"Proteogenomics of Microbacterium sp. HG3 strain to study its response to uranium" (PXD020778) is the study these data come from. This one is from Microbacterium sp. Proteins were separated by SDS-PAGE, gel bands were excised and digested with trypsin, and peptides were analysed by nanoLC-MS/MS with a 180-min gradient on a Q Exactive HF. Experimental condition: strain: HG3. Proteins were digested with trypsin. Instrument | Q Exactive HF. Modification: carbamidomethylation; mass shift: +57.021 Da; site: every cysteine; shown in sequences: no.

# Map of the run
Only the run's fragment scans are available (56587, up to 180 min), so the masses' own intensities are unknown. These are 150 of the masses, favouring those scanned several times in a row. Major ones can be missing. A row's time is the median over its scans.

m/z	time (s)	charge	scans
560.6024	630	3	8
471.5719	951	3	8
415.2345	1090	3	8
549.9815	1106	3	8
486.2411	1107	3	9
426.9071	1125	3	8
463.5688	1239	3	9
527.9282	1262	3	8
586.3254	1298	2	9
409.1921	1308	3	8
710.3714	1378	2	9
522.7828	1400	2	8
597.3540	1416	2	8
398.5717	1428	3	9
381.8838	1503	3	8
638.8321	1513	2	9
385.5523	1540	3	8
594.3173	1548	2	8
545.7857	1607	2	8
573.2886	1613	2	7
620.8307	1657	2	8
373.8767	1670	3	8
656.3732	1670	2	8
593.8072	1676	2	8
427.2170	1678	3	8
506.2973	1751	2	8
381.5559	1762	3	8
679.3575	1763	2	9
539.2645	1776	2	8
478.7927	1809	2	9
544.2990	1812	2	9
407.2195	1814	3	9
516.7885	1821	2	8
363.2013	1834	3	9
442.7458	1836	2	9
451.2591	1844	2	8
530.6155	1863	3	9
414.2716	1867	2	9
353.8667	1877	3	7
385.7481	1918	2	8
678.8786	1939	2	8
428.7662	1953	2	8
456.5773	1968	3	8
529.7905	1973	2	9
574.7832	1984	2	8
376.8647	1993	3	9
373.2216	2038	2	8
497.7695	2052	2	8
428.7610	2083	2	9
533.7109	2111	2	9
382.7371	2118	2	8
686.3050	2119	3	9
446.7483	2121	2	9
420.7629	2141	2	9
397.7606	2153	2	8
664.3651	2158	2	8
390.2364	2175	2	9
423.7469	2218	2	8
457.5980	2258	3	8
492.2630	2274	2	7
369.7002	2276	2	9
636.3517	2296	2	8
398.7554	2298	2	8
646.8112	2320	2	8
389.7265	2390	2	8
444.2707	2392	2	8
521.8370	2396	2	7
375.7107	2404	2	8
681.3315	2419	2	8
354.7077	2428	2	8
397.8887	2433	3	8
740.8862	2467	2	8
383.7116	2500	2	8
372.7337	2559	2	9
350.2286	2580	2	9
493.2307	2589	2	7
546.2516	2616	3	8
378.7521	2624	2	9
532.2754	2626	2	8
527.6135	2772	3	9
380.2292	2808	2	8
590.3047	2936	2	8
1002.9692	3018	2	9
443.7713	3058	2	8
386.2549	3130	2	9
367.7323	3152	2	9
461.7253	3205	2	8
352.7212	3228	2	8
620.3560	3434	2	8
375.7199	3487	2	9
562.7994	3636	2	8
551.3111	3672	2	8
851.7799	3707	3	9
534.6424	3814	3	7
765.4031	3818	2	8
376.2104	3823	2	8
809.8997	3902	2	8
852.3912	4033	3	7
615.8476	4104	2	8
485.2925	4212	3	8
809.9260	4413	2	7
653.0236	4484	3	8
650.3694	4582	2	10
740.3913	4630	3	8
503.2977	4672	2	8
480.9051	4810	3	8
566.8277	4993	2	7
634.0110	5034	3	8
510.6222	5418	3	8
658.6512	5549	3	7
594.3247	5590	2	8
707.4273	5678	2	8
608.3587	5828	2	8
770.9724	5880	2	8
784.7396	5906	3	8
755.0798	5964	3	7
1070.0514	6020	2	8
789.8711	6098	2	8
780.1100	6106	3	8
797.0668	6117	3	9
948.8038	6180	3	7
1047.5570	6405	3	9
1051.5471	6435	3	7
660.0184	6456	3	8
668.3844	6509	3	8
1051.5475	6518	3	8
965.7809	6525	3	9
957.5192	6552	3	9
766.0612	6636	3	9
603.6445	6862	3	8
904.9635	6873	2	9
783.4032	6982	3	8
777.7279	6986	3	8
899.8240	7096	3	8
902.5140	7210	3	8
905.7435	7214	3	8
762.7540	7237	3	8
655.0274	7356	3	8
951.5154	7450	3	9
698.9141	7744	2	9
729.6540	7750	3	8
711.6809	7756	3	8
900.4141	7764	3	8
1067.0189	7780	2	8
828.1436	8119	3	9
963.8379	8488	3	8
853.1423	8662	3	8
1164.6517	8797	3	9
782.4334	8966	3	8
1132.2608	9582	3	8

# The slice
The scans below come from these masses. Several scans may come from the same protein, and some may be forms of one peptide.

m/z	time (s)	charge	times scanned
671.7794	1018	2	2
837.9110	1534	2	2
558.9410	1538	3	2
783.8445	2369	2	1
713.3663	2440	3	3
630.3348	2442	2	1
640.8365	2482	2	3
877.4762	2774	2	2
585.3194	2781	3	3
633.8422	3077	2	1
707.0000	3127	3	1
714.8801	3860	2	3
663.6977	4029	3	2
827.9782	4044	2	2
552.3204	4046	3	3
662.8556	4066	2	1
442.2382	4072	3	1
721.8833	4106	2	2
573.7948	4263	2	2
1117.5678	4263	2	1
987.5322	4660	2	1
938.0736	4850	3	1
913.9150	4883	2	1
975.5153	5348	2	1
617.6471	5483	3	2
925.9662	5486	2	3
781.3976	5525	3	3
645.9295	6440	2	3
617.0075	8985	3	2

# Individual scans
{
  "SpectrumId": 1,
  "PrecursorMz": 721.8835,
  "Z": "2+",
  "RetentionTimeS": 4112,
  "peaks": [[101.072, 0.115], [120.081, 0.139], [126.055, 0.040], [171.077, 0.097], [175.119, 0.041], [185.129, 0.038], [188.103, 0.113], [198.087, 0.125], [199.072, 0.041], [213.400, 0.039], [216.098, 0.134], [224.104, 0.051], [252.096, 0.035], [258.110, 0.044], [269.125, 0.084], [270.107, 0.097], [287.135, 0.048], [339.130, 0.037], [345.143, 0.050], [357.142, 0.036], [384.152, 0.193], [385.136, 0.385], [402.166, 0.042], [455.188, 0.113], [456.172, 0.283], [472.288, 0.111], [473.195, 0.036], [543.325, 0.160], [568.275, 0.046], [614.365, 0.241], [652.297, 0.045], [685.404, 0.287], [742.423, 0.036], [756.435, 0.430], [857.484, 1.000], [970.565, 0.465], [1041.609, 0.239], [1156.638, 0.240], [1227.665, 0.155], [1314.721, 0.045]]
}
ID: QSADALTAAAASLRP 99%
Fragment assignments: 472.288 y4; 543.325 y5; 614.365 y6; 685.404 y7; 756.435 y8; 857.484 y9; 970.565 y10; 1041.609 y11; 1156.638 y12; 1227.665 y13; 1314.721 y14; 216.098 b2; 287.135 b3; 402.166 b4; 473.195 b5; 198.087 b2-H2O; 199.072 b2-NH3; 269.125 b3-H2O; 270.107 b3-NH3; 384.152 b4-H2O; 385.136 b4-NH3; 455.188 b5-H2O; 456.172 b5-NH3; 568.275 b6-H2O; 101.072 a1; 188.103 a2; 185.129 internal AL; 258.110 internal ADA; 345.143 internal SADA

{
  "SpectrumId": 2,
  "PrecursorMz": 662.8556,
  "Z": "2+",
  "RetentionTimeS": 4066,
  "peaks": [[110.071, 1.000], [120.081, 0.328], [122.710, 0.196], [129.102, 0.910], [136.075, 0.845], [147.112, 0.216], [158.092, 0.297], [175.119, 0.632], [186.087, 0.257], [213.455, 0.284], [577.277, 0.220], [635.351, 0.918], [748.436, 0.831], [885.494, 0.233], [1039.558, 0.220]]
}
ID: LGDPGHIAELFR 90%
Fragment assignments: 175.119 y1; 635.351 y5; 748.436 y6; 885.494 y7; 1039.558 y9; 577.277 b6; 158.092 y1-NH3; 110.071 immonium H; 120.081 immonium F

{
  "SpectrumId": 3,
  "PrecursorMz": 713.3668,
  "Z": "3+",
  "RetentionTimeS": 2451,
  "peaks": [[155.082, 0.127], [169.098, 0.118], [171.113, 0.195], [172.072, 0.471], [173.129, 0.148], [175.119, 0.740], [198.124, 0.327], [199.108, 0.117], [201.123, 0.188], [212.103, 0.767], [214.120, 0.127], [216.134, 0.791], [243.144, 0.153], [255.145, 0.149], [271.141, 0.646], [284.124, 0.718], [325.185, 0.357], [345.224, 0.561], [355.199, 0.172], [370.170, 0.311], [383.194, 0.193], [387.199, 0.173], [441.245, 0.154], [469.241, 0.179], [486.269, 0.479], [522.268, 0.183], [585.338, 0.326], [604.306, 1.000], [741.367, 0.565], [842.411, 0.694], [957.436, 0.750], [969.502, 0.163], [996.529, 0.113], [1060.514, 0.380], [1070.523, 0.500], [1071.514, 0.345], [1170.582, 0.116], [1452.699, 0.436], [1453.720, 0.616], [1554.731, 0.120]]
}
ID: SKGNVVTPADVLDTHGSDAVR 99%
Fragment assignments: 175.119 y1; 345.224 y3; 604.306 y6; 741.367 y7; 842.411 y8; 957.436 y9; 1070.523 y10; 1452.699 y14; 216.134 b2; 387.199 b4; 486.269 b5; 585.338 b6; 969.502 b10; 198.124 b2-H2O; 199.108 b2-NH3; 255.145 b3-H2O; 370.170 b4-NH3; 469.241 b5-NH3; 169.098 internal PA; 171.113 internal AV; 172.072 internal GN; 173.129 internal VT-CO; 201.123 internal VT; 214.120 internal NV; 271.141 internal GNV; 284.124 internal PAD; 383.194 internal PADV

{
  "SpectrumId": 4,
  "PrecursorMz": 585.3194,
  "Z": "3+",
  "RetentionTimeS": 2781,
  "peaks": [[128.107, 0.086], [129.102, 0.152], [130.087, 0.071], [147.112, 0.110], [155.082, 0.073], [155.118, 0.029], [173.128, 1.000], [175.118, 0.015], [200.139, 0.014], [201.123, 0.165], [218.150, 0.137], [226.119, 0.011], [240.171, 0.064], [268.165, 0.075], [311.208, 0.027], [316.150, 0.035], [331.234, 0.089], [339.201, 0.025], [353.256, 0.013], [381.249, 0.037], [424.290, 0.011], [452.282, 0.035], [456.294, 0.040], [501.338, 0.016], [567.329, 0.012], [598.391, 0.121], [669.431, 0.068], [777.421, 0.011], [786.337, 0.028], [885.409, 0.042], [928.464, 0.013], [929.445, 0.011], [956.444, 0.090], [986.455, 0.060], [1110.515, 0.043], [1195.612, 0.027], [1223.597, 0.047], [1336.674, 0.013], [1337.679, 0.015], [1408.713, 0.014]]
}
ID: TVDLDRDNGVAPGIIAK 99%
Fragment assignments: 147.112 y1; 218.150 y2; 331.234 y3; 501.338 y5; 598.391 y6; 669.431 y7; 777.421 y15++; 201.123 b2; 316.150 b3; 986.455 b9; 129.102 y1-H2O; 130.087 y1-NH3; 200.139 y2-H2O; 173.128 a2; 155.082 internal PG; 226.119 internal APG; 268.165 internal VAP; 339.201 internal APGI; 381.249 internal PGII

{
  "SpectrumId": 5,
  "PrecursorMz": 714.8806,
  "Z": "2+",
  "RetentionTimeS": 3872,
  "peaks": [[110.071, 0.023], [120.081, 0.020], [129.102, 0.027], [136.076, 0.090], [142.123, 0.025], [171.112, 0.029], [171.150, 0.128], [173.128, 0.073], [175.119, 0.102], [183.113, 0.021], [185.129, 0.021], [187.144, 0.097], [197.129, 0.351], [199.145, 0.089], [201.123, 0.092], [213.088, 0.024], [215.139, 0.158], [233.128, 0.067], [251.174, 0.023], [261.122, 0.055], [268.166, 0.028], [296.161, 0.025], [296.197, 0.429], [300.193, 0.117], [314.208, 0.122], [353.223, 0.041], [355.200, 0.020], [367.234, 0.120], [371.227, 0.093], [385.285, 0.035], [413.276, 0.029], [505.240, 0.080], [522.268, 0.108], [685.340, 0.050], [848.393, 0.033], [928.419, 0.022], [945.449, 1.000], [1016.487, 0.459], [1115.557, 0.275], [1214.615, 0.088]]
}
ID: ITVVAPYYPYSR 99%
Fragment assignments: 175.119 y1; 522.268 y4; 848.393 y6; 945.449 y7; 1016.487 y8; 1115.557 y9; 1214.615 y10; 215.139 b2; 314.208 b3; 413.276 b4; 505.240 y4-NH3; 928.419 y7-NH3; 197.129 b2-H2O; 296.197 b3-H2O; 187.144 a2; 171.112 internal VA; 171.150 internal VV-CO; 173.128 internal TV-CO; 183.113 internal TV-H2O; 199.145 internal VV; 201.123 internal TV; 233.128 internal PY-CO; 261.122 internal PY; 268.166 internal VAP; 300.193 internal TVV; 367.234 internal VVAP; 371.227 internal TVVA; 136.076 immonium Y

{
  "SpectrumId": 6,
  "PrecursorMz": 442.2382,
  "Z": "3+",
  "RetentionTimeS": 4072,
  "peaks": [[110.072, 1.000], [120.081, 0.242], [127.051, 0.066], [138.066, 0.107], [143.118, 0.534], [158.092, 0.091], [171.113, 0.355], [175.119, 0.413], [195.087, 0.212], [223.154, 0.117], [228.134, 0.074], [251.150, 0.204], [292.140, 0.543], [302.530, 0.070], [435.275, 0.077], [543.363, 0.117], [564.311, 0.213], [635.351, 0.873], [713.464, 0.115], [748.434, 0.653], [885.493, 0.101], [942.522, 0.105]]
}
The same neutral mass as scan 2, at another charge and at about the same time. Recurring here: that scan's y1, y5, y6 and y7.
ID: LGDPGHIAELFR 99%
Fragment assignments: 175.119 y1; 435.275 y3; 564.311 y4; 635.351 y5; 748.434 y6; 885.493 y7; 942.522 y8; 171.113 b2; 158.092 y1-NH3; 143.118 a2; 195.087 internal GH; 223.154 internal HI-CO; 251.150 internal HI; 292.140 internal PGH; 110.072 immonium H; 120.081 immonium F

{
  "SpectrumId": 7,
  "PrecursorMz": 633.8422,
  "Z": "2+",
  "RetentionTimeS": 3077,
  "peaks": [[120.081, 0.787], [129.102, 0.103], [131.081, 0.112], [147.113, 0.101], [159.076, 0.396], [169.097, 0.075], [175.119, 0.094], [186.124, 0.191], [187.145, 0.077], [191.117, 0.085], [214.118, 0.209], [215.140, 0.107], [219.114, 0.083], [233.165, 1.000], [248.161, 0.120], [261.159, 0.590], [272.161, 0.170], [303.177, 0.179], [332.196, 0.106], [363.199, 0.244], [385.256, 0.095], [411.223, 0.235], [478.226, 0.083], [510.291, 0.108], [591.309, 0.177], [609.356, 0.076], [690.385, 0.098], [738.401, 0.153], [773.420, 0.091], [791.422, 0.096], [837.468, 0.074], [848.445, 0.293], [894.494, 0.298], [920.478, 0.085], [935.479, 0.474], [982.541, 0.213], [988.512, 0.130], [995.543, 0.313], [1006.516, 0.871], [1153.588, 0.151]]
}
ID: IFASGTVLDTSR 90%
Fragment assignments: 175.119 y1; 363.199 y3; 478.226 y4; 591.309 y5; 690.385 y6; 791.422 y7; 848.445 y8; 935.479 y9; 1006.516 y10; 1153.588 y11; 261.159 b2; 332.196 b3; 773.420 y7-H2O; 988.512 y10-H2O; 233.165 a2; 131.081 internal AS-CO; 159.076 internal AS; 191.117 internal FA-CO; 219.114 internal FA; 120.081 immonium F

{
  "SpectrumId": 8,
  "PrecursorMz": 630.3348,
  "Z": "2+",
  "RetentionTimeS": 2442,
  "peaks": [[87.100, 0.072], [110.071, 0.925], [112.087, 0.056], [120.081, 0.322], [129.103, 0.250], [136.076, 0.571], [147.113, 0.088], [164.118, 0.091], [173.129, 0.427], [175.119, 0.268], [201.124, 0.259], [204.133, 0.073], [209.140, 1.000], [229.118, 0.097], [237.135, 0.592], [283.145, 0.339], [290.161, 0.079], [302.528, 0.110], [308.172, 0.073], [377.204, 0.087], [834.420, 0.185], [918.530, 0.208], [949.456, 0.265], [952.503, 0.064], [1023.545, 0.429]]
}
ID: HVALYDIATEK 90%
Fragment assignments: 147.113 y1; 377.204 y3; 952.503 y8; 1023.545 y9; 237.135 b2; 308.172 b3; 129.103 y1-H2O; 290.161 b3-H2O; 209.140 a2; 201.124 internal DI-CO; 229.118 internal DI; 110.071 immonium H; 136.076 immonium Y

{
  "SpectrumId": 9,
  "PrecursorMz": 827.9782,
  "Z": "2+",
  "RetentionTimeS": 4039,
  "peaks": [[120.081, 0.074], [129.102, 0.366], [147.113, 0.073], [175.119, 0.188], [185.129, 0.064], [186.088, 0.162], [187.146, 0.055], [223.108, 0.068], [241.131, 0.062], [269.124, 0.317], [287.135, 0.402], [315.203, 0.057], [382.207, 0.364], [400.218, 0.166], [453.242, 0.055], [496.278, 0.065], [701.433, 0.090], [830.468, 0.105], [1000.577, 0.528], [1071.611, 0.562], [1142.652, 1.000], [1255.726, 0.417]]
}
ID: ANTLIAAGLEGVKLER 99%
Fragment assignments: 175.119 y1; 701.433 y6; 830.468 y7; 1000.577 y9; 1071.611 y10; 1142.652 y11; 1255.726 y12; 186.088 b2; 287.135 b3; 400.218 b4; 269.124 b3-H2O; 382.207 b4-H2O; 496.278 b5-NH3; 185.129 internal IA

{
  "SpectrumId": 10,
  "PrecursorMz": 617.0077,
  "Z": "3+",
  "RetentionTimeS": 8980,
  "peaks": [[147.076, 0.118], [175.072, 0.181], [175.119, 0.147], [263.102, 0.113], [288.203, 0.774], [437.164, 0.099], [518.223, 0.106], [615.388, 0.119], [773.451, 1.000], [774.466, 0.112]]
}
ID: SSFDVILNTVSAVIDLR 90%
Fragment assignments: 175.119 y1; 288.203 y2; 615.388 y5; 773.451 y7; 175.072 b2; 437.164 b4; 518.223 b5-H2O; 147.076 a2; 263.102 internal FD

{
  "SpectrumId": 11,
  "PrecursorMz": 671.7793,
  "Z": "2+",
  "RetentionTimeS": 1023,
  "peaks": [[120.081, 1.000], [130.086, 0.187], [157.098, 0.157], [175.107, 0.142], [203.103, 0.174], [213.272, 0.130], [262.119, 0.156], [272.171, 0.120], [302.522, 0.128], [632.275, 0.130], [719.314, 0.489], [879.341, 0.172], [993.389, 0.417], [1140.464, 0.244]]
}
ID: TTFNCSEACPR 99%
Fragment assignments: 272.171 y2; 632.275 y5; 719.314 y6; 879.341 y7; 993.389 y8; 1140.464 y9; 203.103 b2; 175.107 a2; 262.119 internal FN; 120.081 immonium F

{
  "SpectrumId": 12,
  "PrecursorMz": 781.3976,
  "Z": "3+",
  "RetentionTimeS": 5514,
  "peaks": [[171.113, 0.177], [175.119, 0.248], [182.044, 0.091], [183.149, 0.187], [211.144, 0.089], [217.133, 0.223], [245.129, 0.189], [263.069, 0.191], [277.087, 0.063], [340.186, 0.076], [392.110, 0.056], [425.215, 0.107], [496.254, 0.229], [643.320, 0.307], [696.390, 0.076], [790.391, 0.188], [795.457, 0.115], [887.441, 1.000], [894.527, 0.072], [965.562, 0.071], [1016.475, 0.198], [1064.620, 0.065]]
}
ID: GLPLEKDLVVDM[+15.9949]EPFFASYR 99%
Fragment assignments: 175.119 y1; 425.215 y3; 496.254 y4; 643.320 y5; 790.391 y6; 887.441 y7; 1016.475 y8; 171.113 b2; 965.562 b9; 1064.620 b10; 183.149 internal LP-CO; 211.144 internal LP; 217.133 internal PF-CO; 245.129 internal PF; 263.069 internal DM[+15.9949]; 277.087 internal M[+15.9949]E; 340.186 internal PLE; 392.110 internal DM[+15.9949]E; 696.390 internal PLEKDL

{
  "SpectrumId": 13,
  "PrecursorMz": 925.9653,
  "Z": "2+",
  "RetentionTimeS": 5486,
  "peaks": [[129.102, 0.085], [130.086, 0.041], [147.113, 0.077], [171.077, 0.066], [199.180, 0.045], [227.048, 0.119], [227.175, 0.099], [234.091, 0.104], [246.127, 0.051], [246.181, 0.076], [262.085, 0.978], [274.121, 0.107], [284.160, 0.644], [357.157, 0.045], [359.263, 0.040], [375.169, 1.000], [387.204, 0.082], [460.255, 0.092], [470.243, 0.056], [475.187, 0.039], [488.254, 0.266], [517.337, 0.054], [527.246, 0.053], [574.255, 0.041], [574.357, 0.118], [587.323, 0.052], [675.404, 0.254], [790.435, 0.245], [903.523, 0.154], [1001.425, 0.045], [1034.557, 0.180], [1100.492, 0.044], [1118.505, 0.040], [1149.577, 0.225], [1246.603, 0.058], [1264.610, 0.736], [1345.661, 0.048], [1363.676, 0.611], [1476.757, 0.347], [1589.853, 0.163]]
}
ID: TCLLVDDMIDTGGTIVK 99%
Fragment assignments: 147.113 y1; 246.181 y2; 359.263 y3; 517.337 y5; 574.357 y6; 675.404 y7; 790.435 y8; 903.523 y9; 1034.557 y10; 1149.577 y11; 1264.610 y12; 1363.676 y13; 1476.757 y14; 1589.853 y15; 262.085 b2; 375.169 b3; 488.254 b4; 587.323 b5; 129.102 y1-H2O; 130.086 y1-NH3; 387.204 y8-NH3++; 1246.603 y12-H2O; 1345.661 y13-H2O; 357.157 b3-H2O; 470.243 b4-H2O; 234.091 a2; 199.180 internal LL-CO; 227.175 internal LL; 246.127 internal CL-CO; 274.121 internal CL; 475.187 internal DDMI

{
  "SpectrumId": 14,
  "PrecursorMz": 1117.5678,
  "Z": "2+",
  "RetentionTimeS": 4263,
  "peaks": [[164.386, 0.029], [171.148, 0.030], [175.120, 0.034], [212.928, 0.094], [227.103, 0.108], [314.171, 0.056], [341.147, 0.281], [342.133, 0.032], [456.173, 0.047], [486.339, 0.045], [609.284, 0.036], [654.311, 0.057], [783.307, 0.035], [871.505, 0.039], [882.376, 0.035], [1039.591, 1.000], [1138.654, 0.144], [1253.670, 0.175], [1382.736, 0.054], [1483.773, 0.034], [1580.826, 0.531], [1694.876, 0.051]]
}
ID: VVDPENPTEDVPAGAAGELVVR 99%
Fragment assignments: 175.120 y1; 486.339 y4; 871.505 y9; 1039.591 y11; 1138.654 y12; 1253.670 y13; 1382.736 y14; 1483.773 y15; 1580.826 y16; 1694.876 y17; 314.171 b3; 654.311 b6; 171.148 a2; 227.103 internal PE; 341.147 internal PEN; 456.173 internal DPEN

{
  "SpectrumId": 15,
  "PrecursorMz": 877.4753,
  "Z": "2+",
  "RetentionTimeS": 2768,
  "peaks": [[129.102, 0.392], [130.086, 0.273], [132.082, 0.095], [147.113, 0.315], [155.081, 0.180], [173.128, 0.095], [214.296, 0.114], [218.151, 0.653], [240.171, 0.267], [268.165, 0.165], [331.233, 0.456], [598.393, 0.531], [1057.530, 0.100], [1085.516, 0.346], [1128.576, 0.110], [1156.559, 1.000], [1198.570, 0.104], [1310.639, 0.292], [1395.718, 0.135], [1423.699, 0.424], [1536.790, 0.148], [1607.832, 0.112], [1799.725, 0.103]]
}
The same neutral mass as scan 4, at another charge and at about the same time. Shared peaks include that scan's y1, y2, y3 and y6.
ID: TVDLDRDNGVAPGIIAK 90%
Fragment assignments: 147.113 y1; 218.151 y2; 331.233 y3; 598.393 y6; 1085.516 b10; 1156.559 b11; 1310.639 b13; 1423.699 b14; 1536.790 b15; 1607.832 b16; 129.102 y1-H2O; 130.086 y1-NH3; 173.128 a2; 1057.530 a10; 1395.718 a14; 155.081 internal PG; 268.165 internal VAP

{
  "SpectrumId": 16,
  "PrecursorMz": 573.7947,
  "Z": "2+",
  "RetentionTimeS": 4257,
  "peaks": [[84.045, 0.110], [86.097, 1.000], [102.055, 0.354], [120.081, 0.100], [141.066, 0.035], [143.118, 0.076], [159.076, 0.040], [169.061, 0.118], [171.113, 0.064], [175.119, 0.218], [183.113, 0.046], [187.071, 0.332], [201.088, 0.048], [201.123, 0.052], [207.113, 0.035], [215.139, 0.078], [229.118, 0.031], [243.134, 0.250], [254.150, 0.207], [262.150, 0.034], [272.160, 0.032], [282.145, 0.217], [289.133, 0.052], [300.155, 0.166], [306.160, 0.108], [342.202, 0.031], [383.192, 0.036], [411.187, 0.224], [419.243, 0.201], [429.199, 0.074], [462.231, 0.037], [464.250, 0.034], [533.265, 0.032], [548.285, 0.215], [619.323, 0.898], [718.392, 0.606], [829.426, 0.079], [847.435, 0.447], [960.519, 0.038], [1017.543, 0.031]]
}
ID: EGLEVAELMR 99%
Fragment assignments: 175.119 y1; 306.160 y2; 419.243 y3; 548.285 y4; 619.323 y5; 718.392 y6; 847.435 y7; 960.519 y8; 1017.543 y9; 187.071 b2; 300.155 b3; 429.199 b4; 289.133 y2-NH3; 829.426 y7-H2O; 169.061 b2-H2O; 282.145 b3-H2O; 411.187 b4-H2O; 102.055 a1; 159.076 a2; 272.160 a3; 143.118 internal GL-CO; 171.113 internal GL; 201.088 internal AE; 201.123 internal EV-CO; 215.139 internal LE-CO; 229.118 internal EV; 243.134 internal LE; 342.202 internal LEV; 84.045 immonium E-H2O; 86.097 immonium L/I

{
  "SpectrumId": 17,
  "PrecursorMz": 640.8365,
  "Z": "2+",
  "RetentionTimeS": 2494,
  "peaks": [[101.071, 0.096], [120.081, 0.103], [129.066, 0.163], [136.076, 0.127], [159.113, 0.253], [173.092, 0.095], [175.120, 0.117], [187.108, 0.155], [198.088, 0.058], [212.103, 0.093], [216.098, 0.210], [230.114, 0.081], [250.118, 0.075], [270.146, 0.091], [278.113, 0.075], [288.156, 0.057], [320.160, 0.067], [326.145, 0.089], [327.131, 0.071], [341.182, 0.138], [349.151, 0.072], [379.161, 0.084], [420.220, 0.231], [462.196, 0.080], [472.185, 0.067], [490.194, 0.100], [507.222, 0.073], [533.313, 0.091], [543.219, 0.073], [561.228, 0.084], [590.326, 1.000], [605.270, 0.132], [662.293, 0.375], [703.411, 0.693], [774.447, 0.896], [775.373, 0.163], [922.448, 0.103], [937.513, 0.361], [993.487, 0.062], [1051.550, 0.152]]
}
ID: GATNYAIGLSSAR 99%
Fragment assignments: 175.120 y1; 420.220 y4; 590.326 y6; 703.411 y7; 774.447 y8; 937.513 y9; 1051.550 y10; 129.066 b2; 230.114 b3; 507.222 b5; 212.103 b3-H2O; 326.145 b4-H2O; 327.131 b4-NH3; 490.194 b5-NH3; 561.228 b6-NH3; 101.071 a2; 173.092 internal AT; 198.088 internal TN-H2O; 216.098 internal TN; 250.118 internal NY-CO; 270.146 internal LSS-H2O; 278.113 internal NY; 288.156 internal LSS; 349.151 internal NYA; 379.161 internal TNY; 136.076 immonium Y

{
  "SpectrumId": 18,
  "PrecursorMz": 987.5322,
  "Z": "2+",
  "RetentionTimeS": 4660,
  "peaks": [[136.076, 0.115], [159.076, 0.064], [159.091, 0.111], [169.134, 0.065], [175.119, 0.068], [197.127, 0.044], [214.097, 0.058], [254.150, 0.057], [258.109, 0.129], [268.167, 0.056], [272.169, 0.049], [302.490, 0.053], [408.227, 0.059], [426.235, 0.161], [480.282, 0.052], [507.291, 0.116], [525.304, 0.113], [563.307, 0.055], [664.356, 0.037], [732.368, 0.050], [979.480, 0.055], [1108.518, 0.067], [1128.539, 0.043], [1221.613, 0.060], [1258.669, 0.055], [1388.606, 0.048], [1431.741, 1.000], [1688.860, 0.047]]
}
ID: ATIGTVPILEWETPGHPR 90%
Fragment assignments: 175.119 y1; 272.169 y2; 563.307 y5; 664.356 y6; 979.480 y8; 1108.518 y9; 1221.613 y10; 1431.741 y12; 1688.860 y15; 268.167 b3-H2O; 426.235 b5-H2O; 525.304 b6-H2O; 159.076 internal GT; 169.134 internal VP-CO; 197.127 internal VP; 159.091 immonium W

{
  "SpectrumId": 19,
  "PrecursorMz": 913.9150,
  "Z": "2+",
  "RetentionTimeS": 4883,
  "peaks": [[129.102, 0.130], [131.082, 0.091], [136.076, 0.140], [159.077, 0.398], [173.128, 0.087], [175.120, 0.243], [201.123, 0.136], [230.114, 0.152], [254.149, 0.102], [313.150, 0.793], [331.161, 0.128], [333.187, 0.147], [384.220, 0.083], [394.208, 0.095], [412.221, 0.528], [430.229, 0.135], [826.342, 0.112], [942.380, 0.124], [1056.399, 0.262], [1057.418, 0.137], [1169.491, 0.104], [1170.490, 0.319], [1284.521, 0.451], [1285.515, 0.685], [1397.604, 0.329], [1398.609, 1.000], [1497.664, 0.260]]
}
ID: SAATVIDLDDAFCDSAR 99%
Fragment assignments: 175.120 y1; 333.187 y3; 826.342 y7; 1056.399 y9; 1169.491 y10; 1284.521 y11; 1397.604 y12; 159.077 b2; 230.114 b3; 331.161 b4; 430.229 b5; 313.150 b4-H2O; 412.221 b5-H2O; 131.082 a2; 173.128 internal TV-CO; 201.123 internal TV; 1285.515 y11 iso1

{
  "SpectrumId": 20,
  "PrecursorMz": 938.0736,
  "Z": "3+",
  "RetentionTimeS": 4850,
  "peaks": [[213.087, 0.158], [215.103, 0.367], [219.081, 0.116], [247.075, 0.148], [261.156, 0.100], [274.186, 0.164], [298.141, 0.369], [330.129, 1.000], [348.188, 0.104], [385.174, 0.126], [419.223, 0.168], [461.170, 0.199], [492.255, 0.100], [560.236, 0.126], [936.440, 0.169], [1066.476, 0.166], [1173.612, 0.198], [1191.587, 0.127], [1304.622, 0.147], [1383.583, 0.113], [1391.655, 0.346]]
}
ID: no peptide assigned
Seems to contain ions of: DVDMVVYDEDFDYDDAAKDAVASNK [z=3] - 215.103 b2; 261.156 y2; 330.129 b3; 348.188 y3; 419.223 y4; 461.170 b4; 560.236 b5

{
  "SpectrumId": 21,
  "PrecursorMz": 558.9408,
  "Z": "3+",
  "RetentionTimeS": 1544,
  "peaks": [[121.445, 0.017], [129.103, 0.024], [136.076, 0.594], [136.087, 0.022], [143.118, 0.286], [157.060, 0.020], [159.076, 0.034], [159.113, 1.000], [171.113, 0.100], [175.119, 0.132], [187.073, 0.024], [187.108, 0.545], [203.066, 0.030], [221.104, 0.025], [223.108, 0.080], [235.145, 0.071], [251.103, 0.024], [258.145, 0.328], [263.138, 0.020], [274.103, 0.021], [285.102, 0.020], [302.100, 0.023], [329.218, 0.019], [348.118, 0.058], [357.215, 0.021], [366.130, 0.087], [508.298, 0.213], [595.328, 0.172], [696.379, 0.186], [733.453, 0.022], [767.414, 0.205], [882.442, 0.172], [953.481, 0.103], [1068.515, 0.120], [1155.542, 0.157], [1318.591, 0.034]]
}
ID: SVAVYSDADATSPHVR 99%
Fragment assignments: 175.119 y1; 508.298 y4; 595.328 y5; 696.379 y6; 767.414 y7; 882.442 y8; 953.481 y9; 1068.515 y10; 1155.542 y11; 1318.591 y12; 187.108 b2; 258.145 b3; 357.215 b4; 159.113 a2; 329.218 a4; 143.118 internal VA-CO; 159.076 internal DA-CO; 171.113 internal VA; 187.073 internal DA; 203.066 internal SD; 223.108 internal YS-CO; 235.145 internal VY-CO; 251.103 internal YS; 263.138 internal VY; 274.103 internal SDA; 302.100 internal DAD; 348.118 internal YSD-H2O; 366.130 internal YSD; 136.076 immonium Y

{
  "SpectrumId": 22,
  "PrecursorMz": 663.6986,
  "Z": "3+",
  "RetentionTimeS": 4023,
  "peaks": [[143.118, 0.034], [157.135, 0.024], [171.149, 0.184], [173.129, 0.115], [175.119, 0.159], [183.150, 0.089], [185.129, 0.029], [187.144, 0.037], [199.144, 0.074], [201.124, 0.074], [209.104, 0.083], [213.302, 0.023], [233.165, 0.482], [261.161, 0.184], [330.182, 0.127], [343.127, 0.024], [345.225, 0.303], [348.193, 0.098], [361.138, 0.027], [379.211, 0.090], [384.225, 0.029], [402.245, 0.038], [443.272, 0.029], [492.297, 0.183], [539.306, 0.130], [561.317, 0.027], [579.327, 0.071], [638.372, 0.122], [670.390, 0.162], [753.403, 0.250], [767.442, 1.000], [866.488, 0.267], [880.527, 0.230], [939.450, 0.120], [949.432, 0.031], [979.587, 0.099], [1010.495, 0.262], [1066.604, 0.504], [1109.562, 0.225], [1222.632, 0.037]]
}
ID: HAVAISTGSDAVIPPIDGLR 99%
Fragment assignments: 175.119 y1; 345.225 y3; 670.390 y6; 767.442 y7; 384.225 y7++; 880.527 y8; 979.587 y9; 209.104 b2; 379.211 b4; 492.297 b5; 579.327 b6; 939.450 b10; 1010.495 b11; 1109.562 b12; 561.317 b6-H2O; 157.135 internal AI-CO; 173.129 internal IS-CO; 185.129 internal AI; 201.124 internal IS; 361.138 internal TGSD

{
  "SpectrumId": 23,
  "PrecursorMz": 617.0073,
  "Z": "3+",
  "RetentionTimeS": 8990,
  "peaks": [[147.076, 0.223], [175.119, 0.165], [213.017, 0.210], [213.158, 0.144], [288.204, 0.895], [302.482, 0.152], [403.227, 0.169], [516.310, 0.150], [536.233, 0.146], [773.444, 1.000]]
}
Same precursor as scan 10 and at about the same time. Shared peaks include that scan's y1, y2 and y7.
ID: SSFDVILNTVSAVIDLR 90%
Fragment assignments: 175.119 y1; 288.204 y2; 403.227 y3; 516.310 y4; 773.444 y7; 536.233 b5; 147.076 a2; 213.158 internal VI

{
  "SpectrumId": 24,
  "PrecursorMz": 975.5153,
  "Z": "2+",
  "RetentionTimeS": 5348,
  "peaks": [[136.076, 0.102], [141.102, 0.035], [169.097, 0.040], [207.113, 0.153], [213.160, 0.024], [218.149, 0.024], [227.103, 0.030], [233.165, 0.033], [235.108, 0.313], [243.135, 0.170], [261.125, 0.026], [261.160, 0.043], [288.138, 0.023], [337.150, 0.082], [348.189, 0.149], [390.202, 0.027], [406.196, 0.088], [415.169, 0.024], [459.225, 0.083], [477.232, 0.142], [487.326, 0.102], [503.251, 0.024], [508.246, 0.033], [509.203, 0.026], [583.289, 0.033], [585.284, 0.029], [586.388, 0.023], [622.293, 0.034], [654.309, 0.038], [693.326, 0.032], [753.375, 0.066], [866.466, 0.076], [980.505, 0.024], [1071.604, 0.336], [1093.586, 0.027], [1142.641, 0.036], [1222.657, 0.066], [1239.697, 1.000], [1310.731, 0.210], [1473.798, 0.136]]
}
ID: SFLEYAPAPESTAVLNLK 99%
Fragment assignments: 487.326 y4; 586.388 y5; 1071.604 y10; 1142.641 y11; 1239.697 y12; 1310.731 y13; 1473.798 y14; 235.108 b2; 348.189 b3; 477.232 b4; 1222.657 y12-NH3; 459.225 b4-H2O; 622.293 b5-H2O; 693.326 b6-H2O; 207.113 a2; 141.102 internal AP-CO; 169.097 internal AP; 213.160 internal VL; 227.103 internal PE; 233.165 internal FL-CO; 243.135 internal LE; 261.160 internal FL; 390.202 internal FLE; 406.196 internal LEY; 585.284 internal PESTAV; 136.076 immonium Y

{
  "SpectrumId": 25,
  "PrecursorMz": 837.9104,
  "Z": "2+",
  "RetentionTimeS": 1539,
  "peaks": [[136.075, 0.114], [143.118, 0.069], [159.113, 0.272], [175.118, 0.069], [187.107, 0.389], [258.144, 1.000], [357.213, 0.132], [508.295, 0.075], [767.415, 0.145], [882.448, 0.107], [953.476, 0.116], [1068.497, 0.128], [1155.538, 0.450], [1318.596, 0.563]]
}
Same neutral mass as scan 21, at another charge and at about the same time. The peaks in common include scan 21's y1, y4, y7, y8, y9, y10, y11 and y12.
ID: SVAVYSDADATSPHVR 99%
Fragment assignments: 175.118 y1; 508.295 y4; 767.415 y7; 882.448 y8; 953.476 y9; 1068.497 y10; 1155.538 y11; 1318.596 y12; 187.107 b2; 258.144 b3; 357.213 b4; 159.113 a2; 136.075 immonium Y

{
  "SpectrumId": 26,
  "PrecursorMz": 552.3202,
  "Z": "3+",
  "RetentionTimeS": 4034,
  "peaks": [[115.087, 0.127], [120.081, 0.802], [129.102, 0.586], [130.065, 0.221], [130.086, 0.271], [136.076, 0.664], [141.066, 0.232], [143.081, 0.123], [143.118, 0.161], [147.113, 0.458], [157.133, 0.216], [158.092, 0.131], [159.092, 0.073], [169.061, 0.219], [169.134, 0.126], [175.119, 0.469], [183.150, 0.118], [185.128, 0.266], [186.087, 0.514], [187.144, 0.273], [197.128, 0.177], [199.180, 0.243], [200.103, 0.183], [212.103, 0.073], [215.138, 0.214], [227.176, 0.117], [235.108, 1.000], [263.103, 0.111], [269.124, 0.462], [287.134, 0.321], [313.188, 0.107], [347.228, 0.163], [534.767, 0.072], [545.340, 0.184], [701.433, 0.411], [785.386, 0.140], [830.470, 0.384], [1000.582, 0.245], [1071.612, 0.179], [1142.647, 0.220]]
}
Same neutral mass as scan 9, in a different charge state and at about the same time. The peaks in common include scan 9's b2, b3, y1, y6, y7, y9, y10 and y11.
ID: ANTLIAAGLEGVKLER 99%
Fragment assignments: 175.119 y1; 545.340 y4; 701.433 y6; 830.470 y7; 1000.582 y9; 1071.612 y10; 1142.647 y11; 186.087 b2; 287.134 b3; 169.061 b2-NH3; 269.124 b3-H2O; 158.092 a2; 200.103 internal AAG; 313.188 internal IAAG

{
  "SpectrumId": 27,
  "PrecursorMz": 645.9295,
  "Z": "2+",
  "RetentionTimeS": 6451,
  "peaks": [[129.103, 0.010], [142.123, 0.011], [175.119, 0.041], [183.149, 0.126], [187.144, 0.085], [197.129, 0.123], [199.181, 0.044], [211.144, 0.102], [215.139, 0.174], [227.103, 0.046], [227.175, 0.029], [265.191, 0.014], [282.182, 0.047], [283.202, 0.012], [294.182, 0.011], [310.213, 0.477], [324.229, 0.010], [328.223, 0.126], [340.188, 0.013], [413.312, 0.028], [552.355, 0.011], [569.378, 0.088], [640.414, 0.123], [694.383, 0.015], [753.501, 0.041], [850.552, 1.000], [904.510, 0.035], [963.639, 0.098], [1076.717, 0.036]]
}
ID: LTILPIAPLLAR 99%
Fragment assignments: 175.119 y1; 569.378 y5; 640.414 y6; 753.501 y7; 850.552 y8; 963.639 y9; 1076.717 y10; 215.139 b2; 328.223 b3; 552.355 y5-NH3; 197.129 b2-H2O; 310.213 b3-H2O; 187.144 a2; 183.149 internal LP-CO; 199.181 internal IL-CO; 211.144 internal LP; 227.175 internal IL; 282.182 internal PIA; 324.229 internal ILP

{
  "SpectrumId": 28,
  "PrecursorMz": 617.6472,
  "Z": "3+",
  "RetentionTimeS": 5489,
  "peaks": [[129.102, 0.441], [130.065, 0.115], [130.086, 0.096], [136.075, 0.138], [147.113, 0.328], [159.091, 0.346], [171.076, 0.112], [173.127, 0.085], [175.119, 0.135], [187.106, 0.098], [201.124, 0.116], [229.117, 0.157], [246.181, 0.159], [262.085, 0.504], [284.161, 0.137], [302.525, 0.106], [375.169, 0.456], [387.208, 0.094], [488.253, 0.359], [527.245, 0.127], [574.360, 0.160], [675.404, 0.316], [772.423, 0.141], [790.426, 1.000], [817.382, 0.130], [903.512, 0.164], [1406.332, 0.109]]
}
Same neutral mass as scan 13, at another charge and at about the same time. Recurring here: scan 13's b3, b4, y1, y2, y6, y7, y8 and y9.
ID: TCLLVDDMIDTGGTIVK 99%
Fragment assignments: 147.113 y1; 246.181 y2; 574.360 y6; 675.404 y7; 790.426 y8; 903.512 y9; 262.085 b2; 375.169 b3; 488.253 b4; 817.382 b7; 129.102 y1-H2O; 130.086 y1-NH3; 772.423 y8-H2O; 387.208 y8-NH3++; 201.124 internal ID-CO; 229.117 internal ID

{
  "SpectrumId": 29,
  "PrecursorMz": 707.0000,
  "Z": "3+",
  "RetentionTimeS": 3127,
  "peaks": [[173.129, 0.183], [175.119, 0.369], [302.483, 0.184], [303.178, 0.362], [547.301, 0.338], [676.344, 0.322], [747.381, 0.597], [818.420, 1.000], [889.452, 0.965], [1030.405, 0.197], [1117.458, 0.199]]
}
ID: GGDADSRQNESLAAAEMLGAR 90%
Fragment assignments: 175.119 y1; 303.178 y3; 547.301 y5; 676.344 y6; 747.381 y7; 818.420 y8; 889.452 y9; 1030.405 b10; 1117.458 b11

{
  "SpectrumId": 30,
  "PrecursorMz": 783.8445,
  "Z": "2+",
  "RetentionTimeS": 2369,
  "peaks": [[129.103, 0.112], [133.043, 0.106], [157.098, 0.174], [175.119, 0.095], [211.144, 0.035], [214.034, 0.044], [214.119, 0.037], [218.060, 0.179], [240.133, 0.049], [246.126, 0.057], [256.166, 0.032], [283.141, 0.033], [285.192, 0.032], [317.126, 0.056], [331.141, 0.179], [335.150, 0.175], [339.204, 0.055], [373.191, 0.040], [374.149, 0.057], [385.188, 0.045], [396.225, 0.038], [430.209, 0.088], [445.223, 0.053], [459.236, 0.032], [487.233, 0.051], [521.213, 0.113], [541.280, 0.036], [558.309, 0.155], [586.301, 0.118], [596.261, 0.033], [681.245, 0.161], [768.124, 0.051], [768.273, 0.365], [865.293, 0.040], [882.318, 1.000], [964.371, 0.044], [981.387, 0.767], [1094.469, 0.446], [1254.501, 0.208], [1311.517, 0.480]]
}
ID: VGVGCLVNSCGECR 99%
Fragment assignments: 175.119 y1; 335.150 y2; 521.213 y4; 681.245 y5; 768.273 y6; 882.318 y7; 981.387 y8; 1094.469 y9; 1254.501 y10; 1311.517 y11; 157.098 b2; 256.166 b3; 586.301 b6; 865.293 y7-NH3; 129.103 a2; 558.309 a6; 214.119 internal VN; 218.060 internal GC; 317.126 internal VGC; 331.141 internal GCL; 373.191 internal CLV; 374.149 internal GVGC; 430.209 internal VGCL; 487.233 internal CLVN; 133.043 immonium C(cam)

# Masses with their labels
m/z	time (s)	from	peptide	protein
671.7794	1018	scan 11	TTFNCSEACPR	Succinate dehydrogenase iron-sulfur subunit (A0ACD4B9V7)
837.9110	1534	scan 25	SVAVYSDADATSPHVR	-
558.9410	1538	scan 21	SVAVYSDADATSPHVR	-
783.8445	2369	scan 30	VGVGCLVNSCGECR	NAD(P)-dependent alcohol dehydrogenase (A0ACD4B7N1)
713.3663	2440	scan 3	SKGNVVTPADVLDTHGSDAVR	-
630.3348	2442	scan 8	HVALYDIATEK	L-lactate dehydrogenase (A0ACD4BB00)
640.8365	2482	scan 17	GATNYAIGLSSAR	L-lactate dehydrogenase (A0ACD4BB00)
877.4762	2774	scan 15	TVDLDRDNGVAPGIIAK	Ribose-phosphate diphosphokinase (A0ACD4B9B2)
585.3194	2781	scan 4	TVDLDRDNGVAPGIIAK	Ribose-phosphate diphosphokinase (A0ACD4B9B2)
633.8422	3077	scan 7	IFASGTVLDTSR	L-lactate dehydrogenase (A0ACD4BB00)
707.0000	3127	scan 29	GGDADSRQNESLAAAEMLGAR	-
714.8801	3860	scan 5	ITVVAPYYPYSR	Ribose-phosphate diphosphokinase (A0ACD4B9B2)
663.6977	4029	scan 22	HAVAISTGSDAVIPPIDGLR	-
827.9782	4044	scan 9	ANTLIAAGLEGVKLER	-
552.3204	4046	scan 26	ANTLIAAGLEGVKLER	-
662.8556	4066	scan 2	LGDPGHIAELFR	-
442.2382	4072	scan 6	LGDPGHIAELFR	-
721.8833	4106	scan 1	QSADALTAAAASLRP	L-lactate dehydrogenase (A0ACD4BB00)
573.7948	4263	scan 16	EGLEVAELMR	-
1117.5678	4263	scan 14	VVDPENPTEDVPAGAAGELVVR	-
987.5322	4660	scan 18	ATIGTVPILEWETPGHPR	L-lactate dehydrogenase (A0ACD4BB00)
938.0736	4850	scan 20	unknown	-
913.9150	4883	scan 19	SAATVIDLDDAFCDSAR	-
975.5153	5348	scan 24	SFLEYAPAPESTAVLNLK	-
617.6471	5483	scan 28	TCLLVDDMIDTGGTIVK	Ribose-phosphate diphosphokinase (A0ACD4B9B2)
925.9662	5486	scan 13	TCLLVDDMIDTGGTIVK	Ribose-phosphate diphosphokinase (A0ACD4B9B2)
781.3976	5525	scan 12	GLPLEKDLVVDM[+15.9949]EPFFASYR	Succinate dehydrogenase iron-sulfur subunit (A0ACD4B9V7)
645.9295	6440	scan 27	LTILPIAPLLAR	Ribose-phosphate diphosphokinase (A0ACD4B9B2)
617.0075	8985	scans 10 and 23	SSFDVILNTVSAVIDLR	NAD(P)-dependent alcohol dehydrogenase (A0ACD4B7N1)

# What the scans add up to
- Scans 1, 7, 8, 17 and 18: 5 peptides of L-lactate dehydrogenase (NMQ05_08265, A0ACD4BB00, Microbacterium maritypicum). These scans cover residues 33-43, 144-155, 190-207, 232-244 and 303-317 of its 317 residues.
- Scans 4, 5, 13, 15, 27 and 28: 4 peptides of Ribose-phosphate diphosphokinase (NMQ05_06000, A0ACD4B9B2, Microbacterium maritypicum). These scans cover residues 7-23, 109-120, 243-259 and 314-325 of its 344 residues.
- Scans 10, 23 and 30: 2 peptides of NAD(P)-dependent alcohol dehydrogenase (NMQ05_02430, A0ACD4B7N1, Microbacterium maritypicum). These scans cover residues 85-98 and 236-252 of its 348 residues.
- Scans 11 and 12: 2 peptides of Succinate dehydrogenase iron-sulfur subunit (NMQ05_06185, A0ACD4B9V7, Microbacterium maritypicum). These scans cover residues 114-133 and 225-235 of its 255 residues.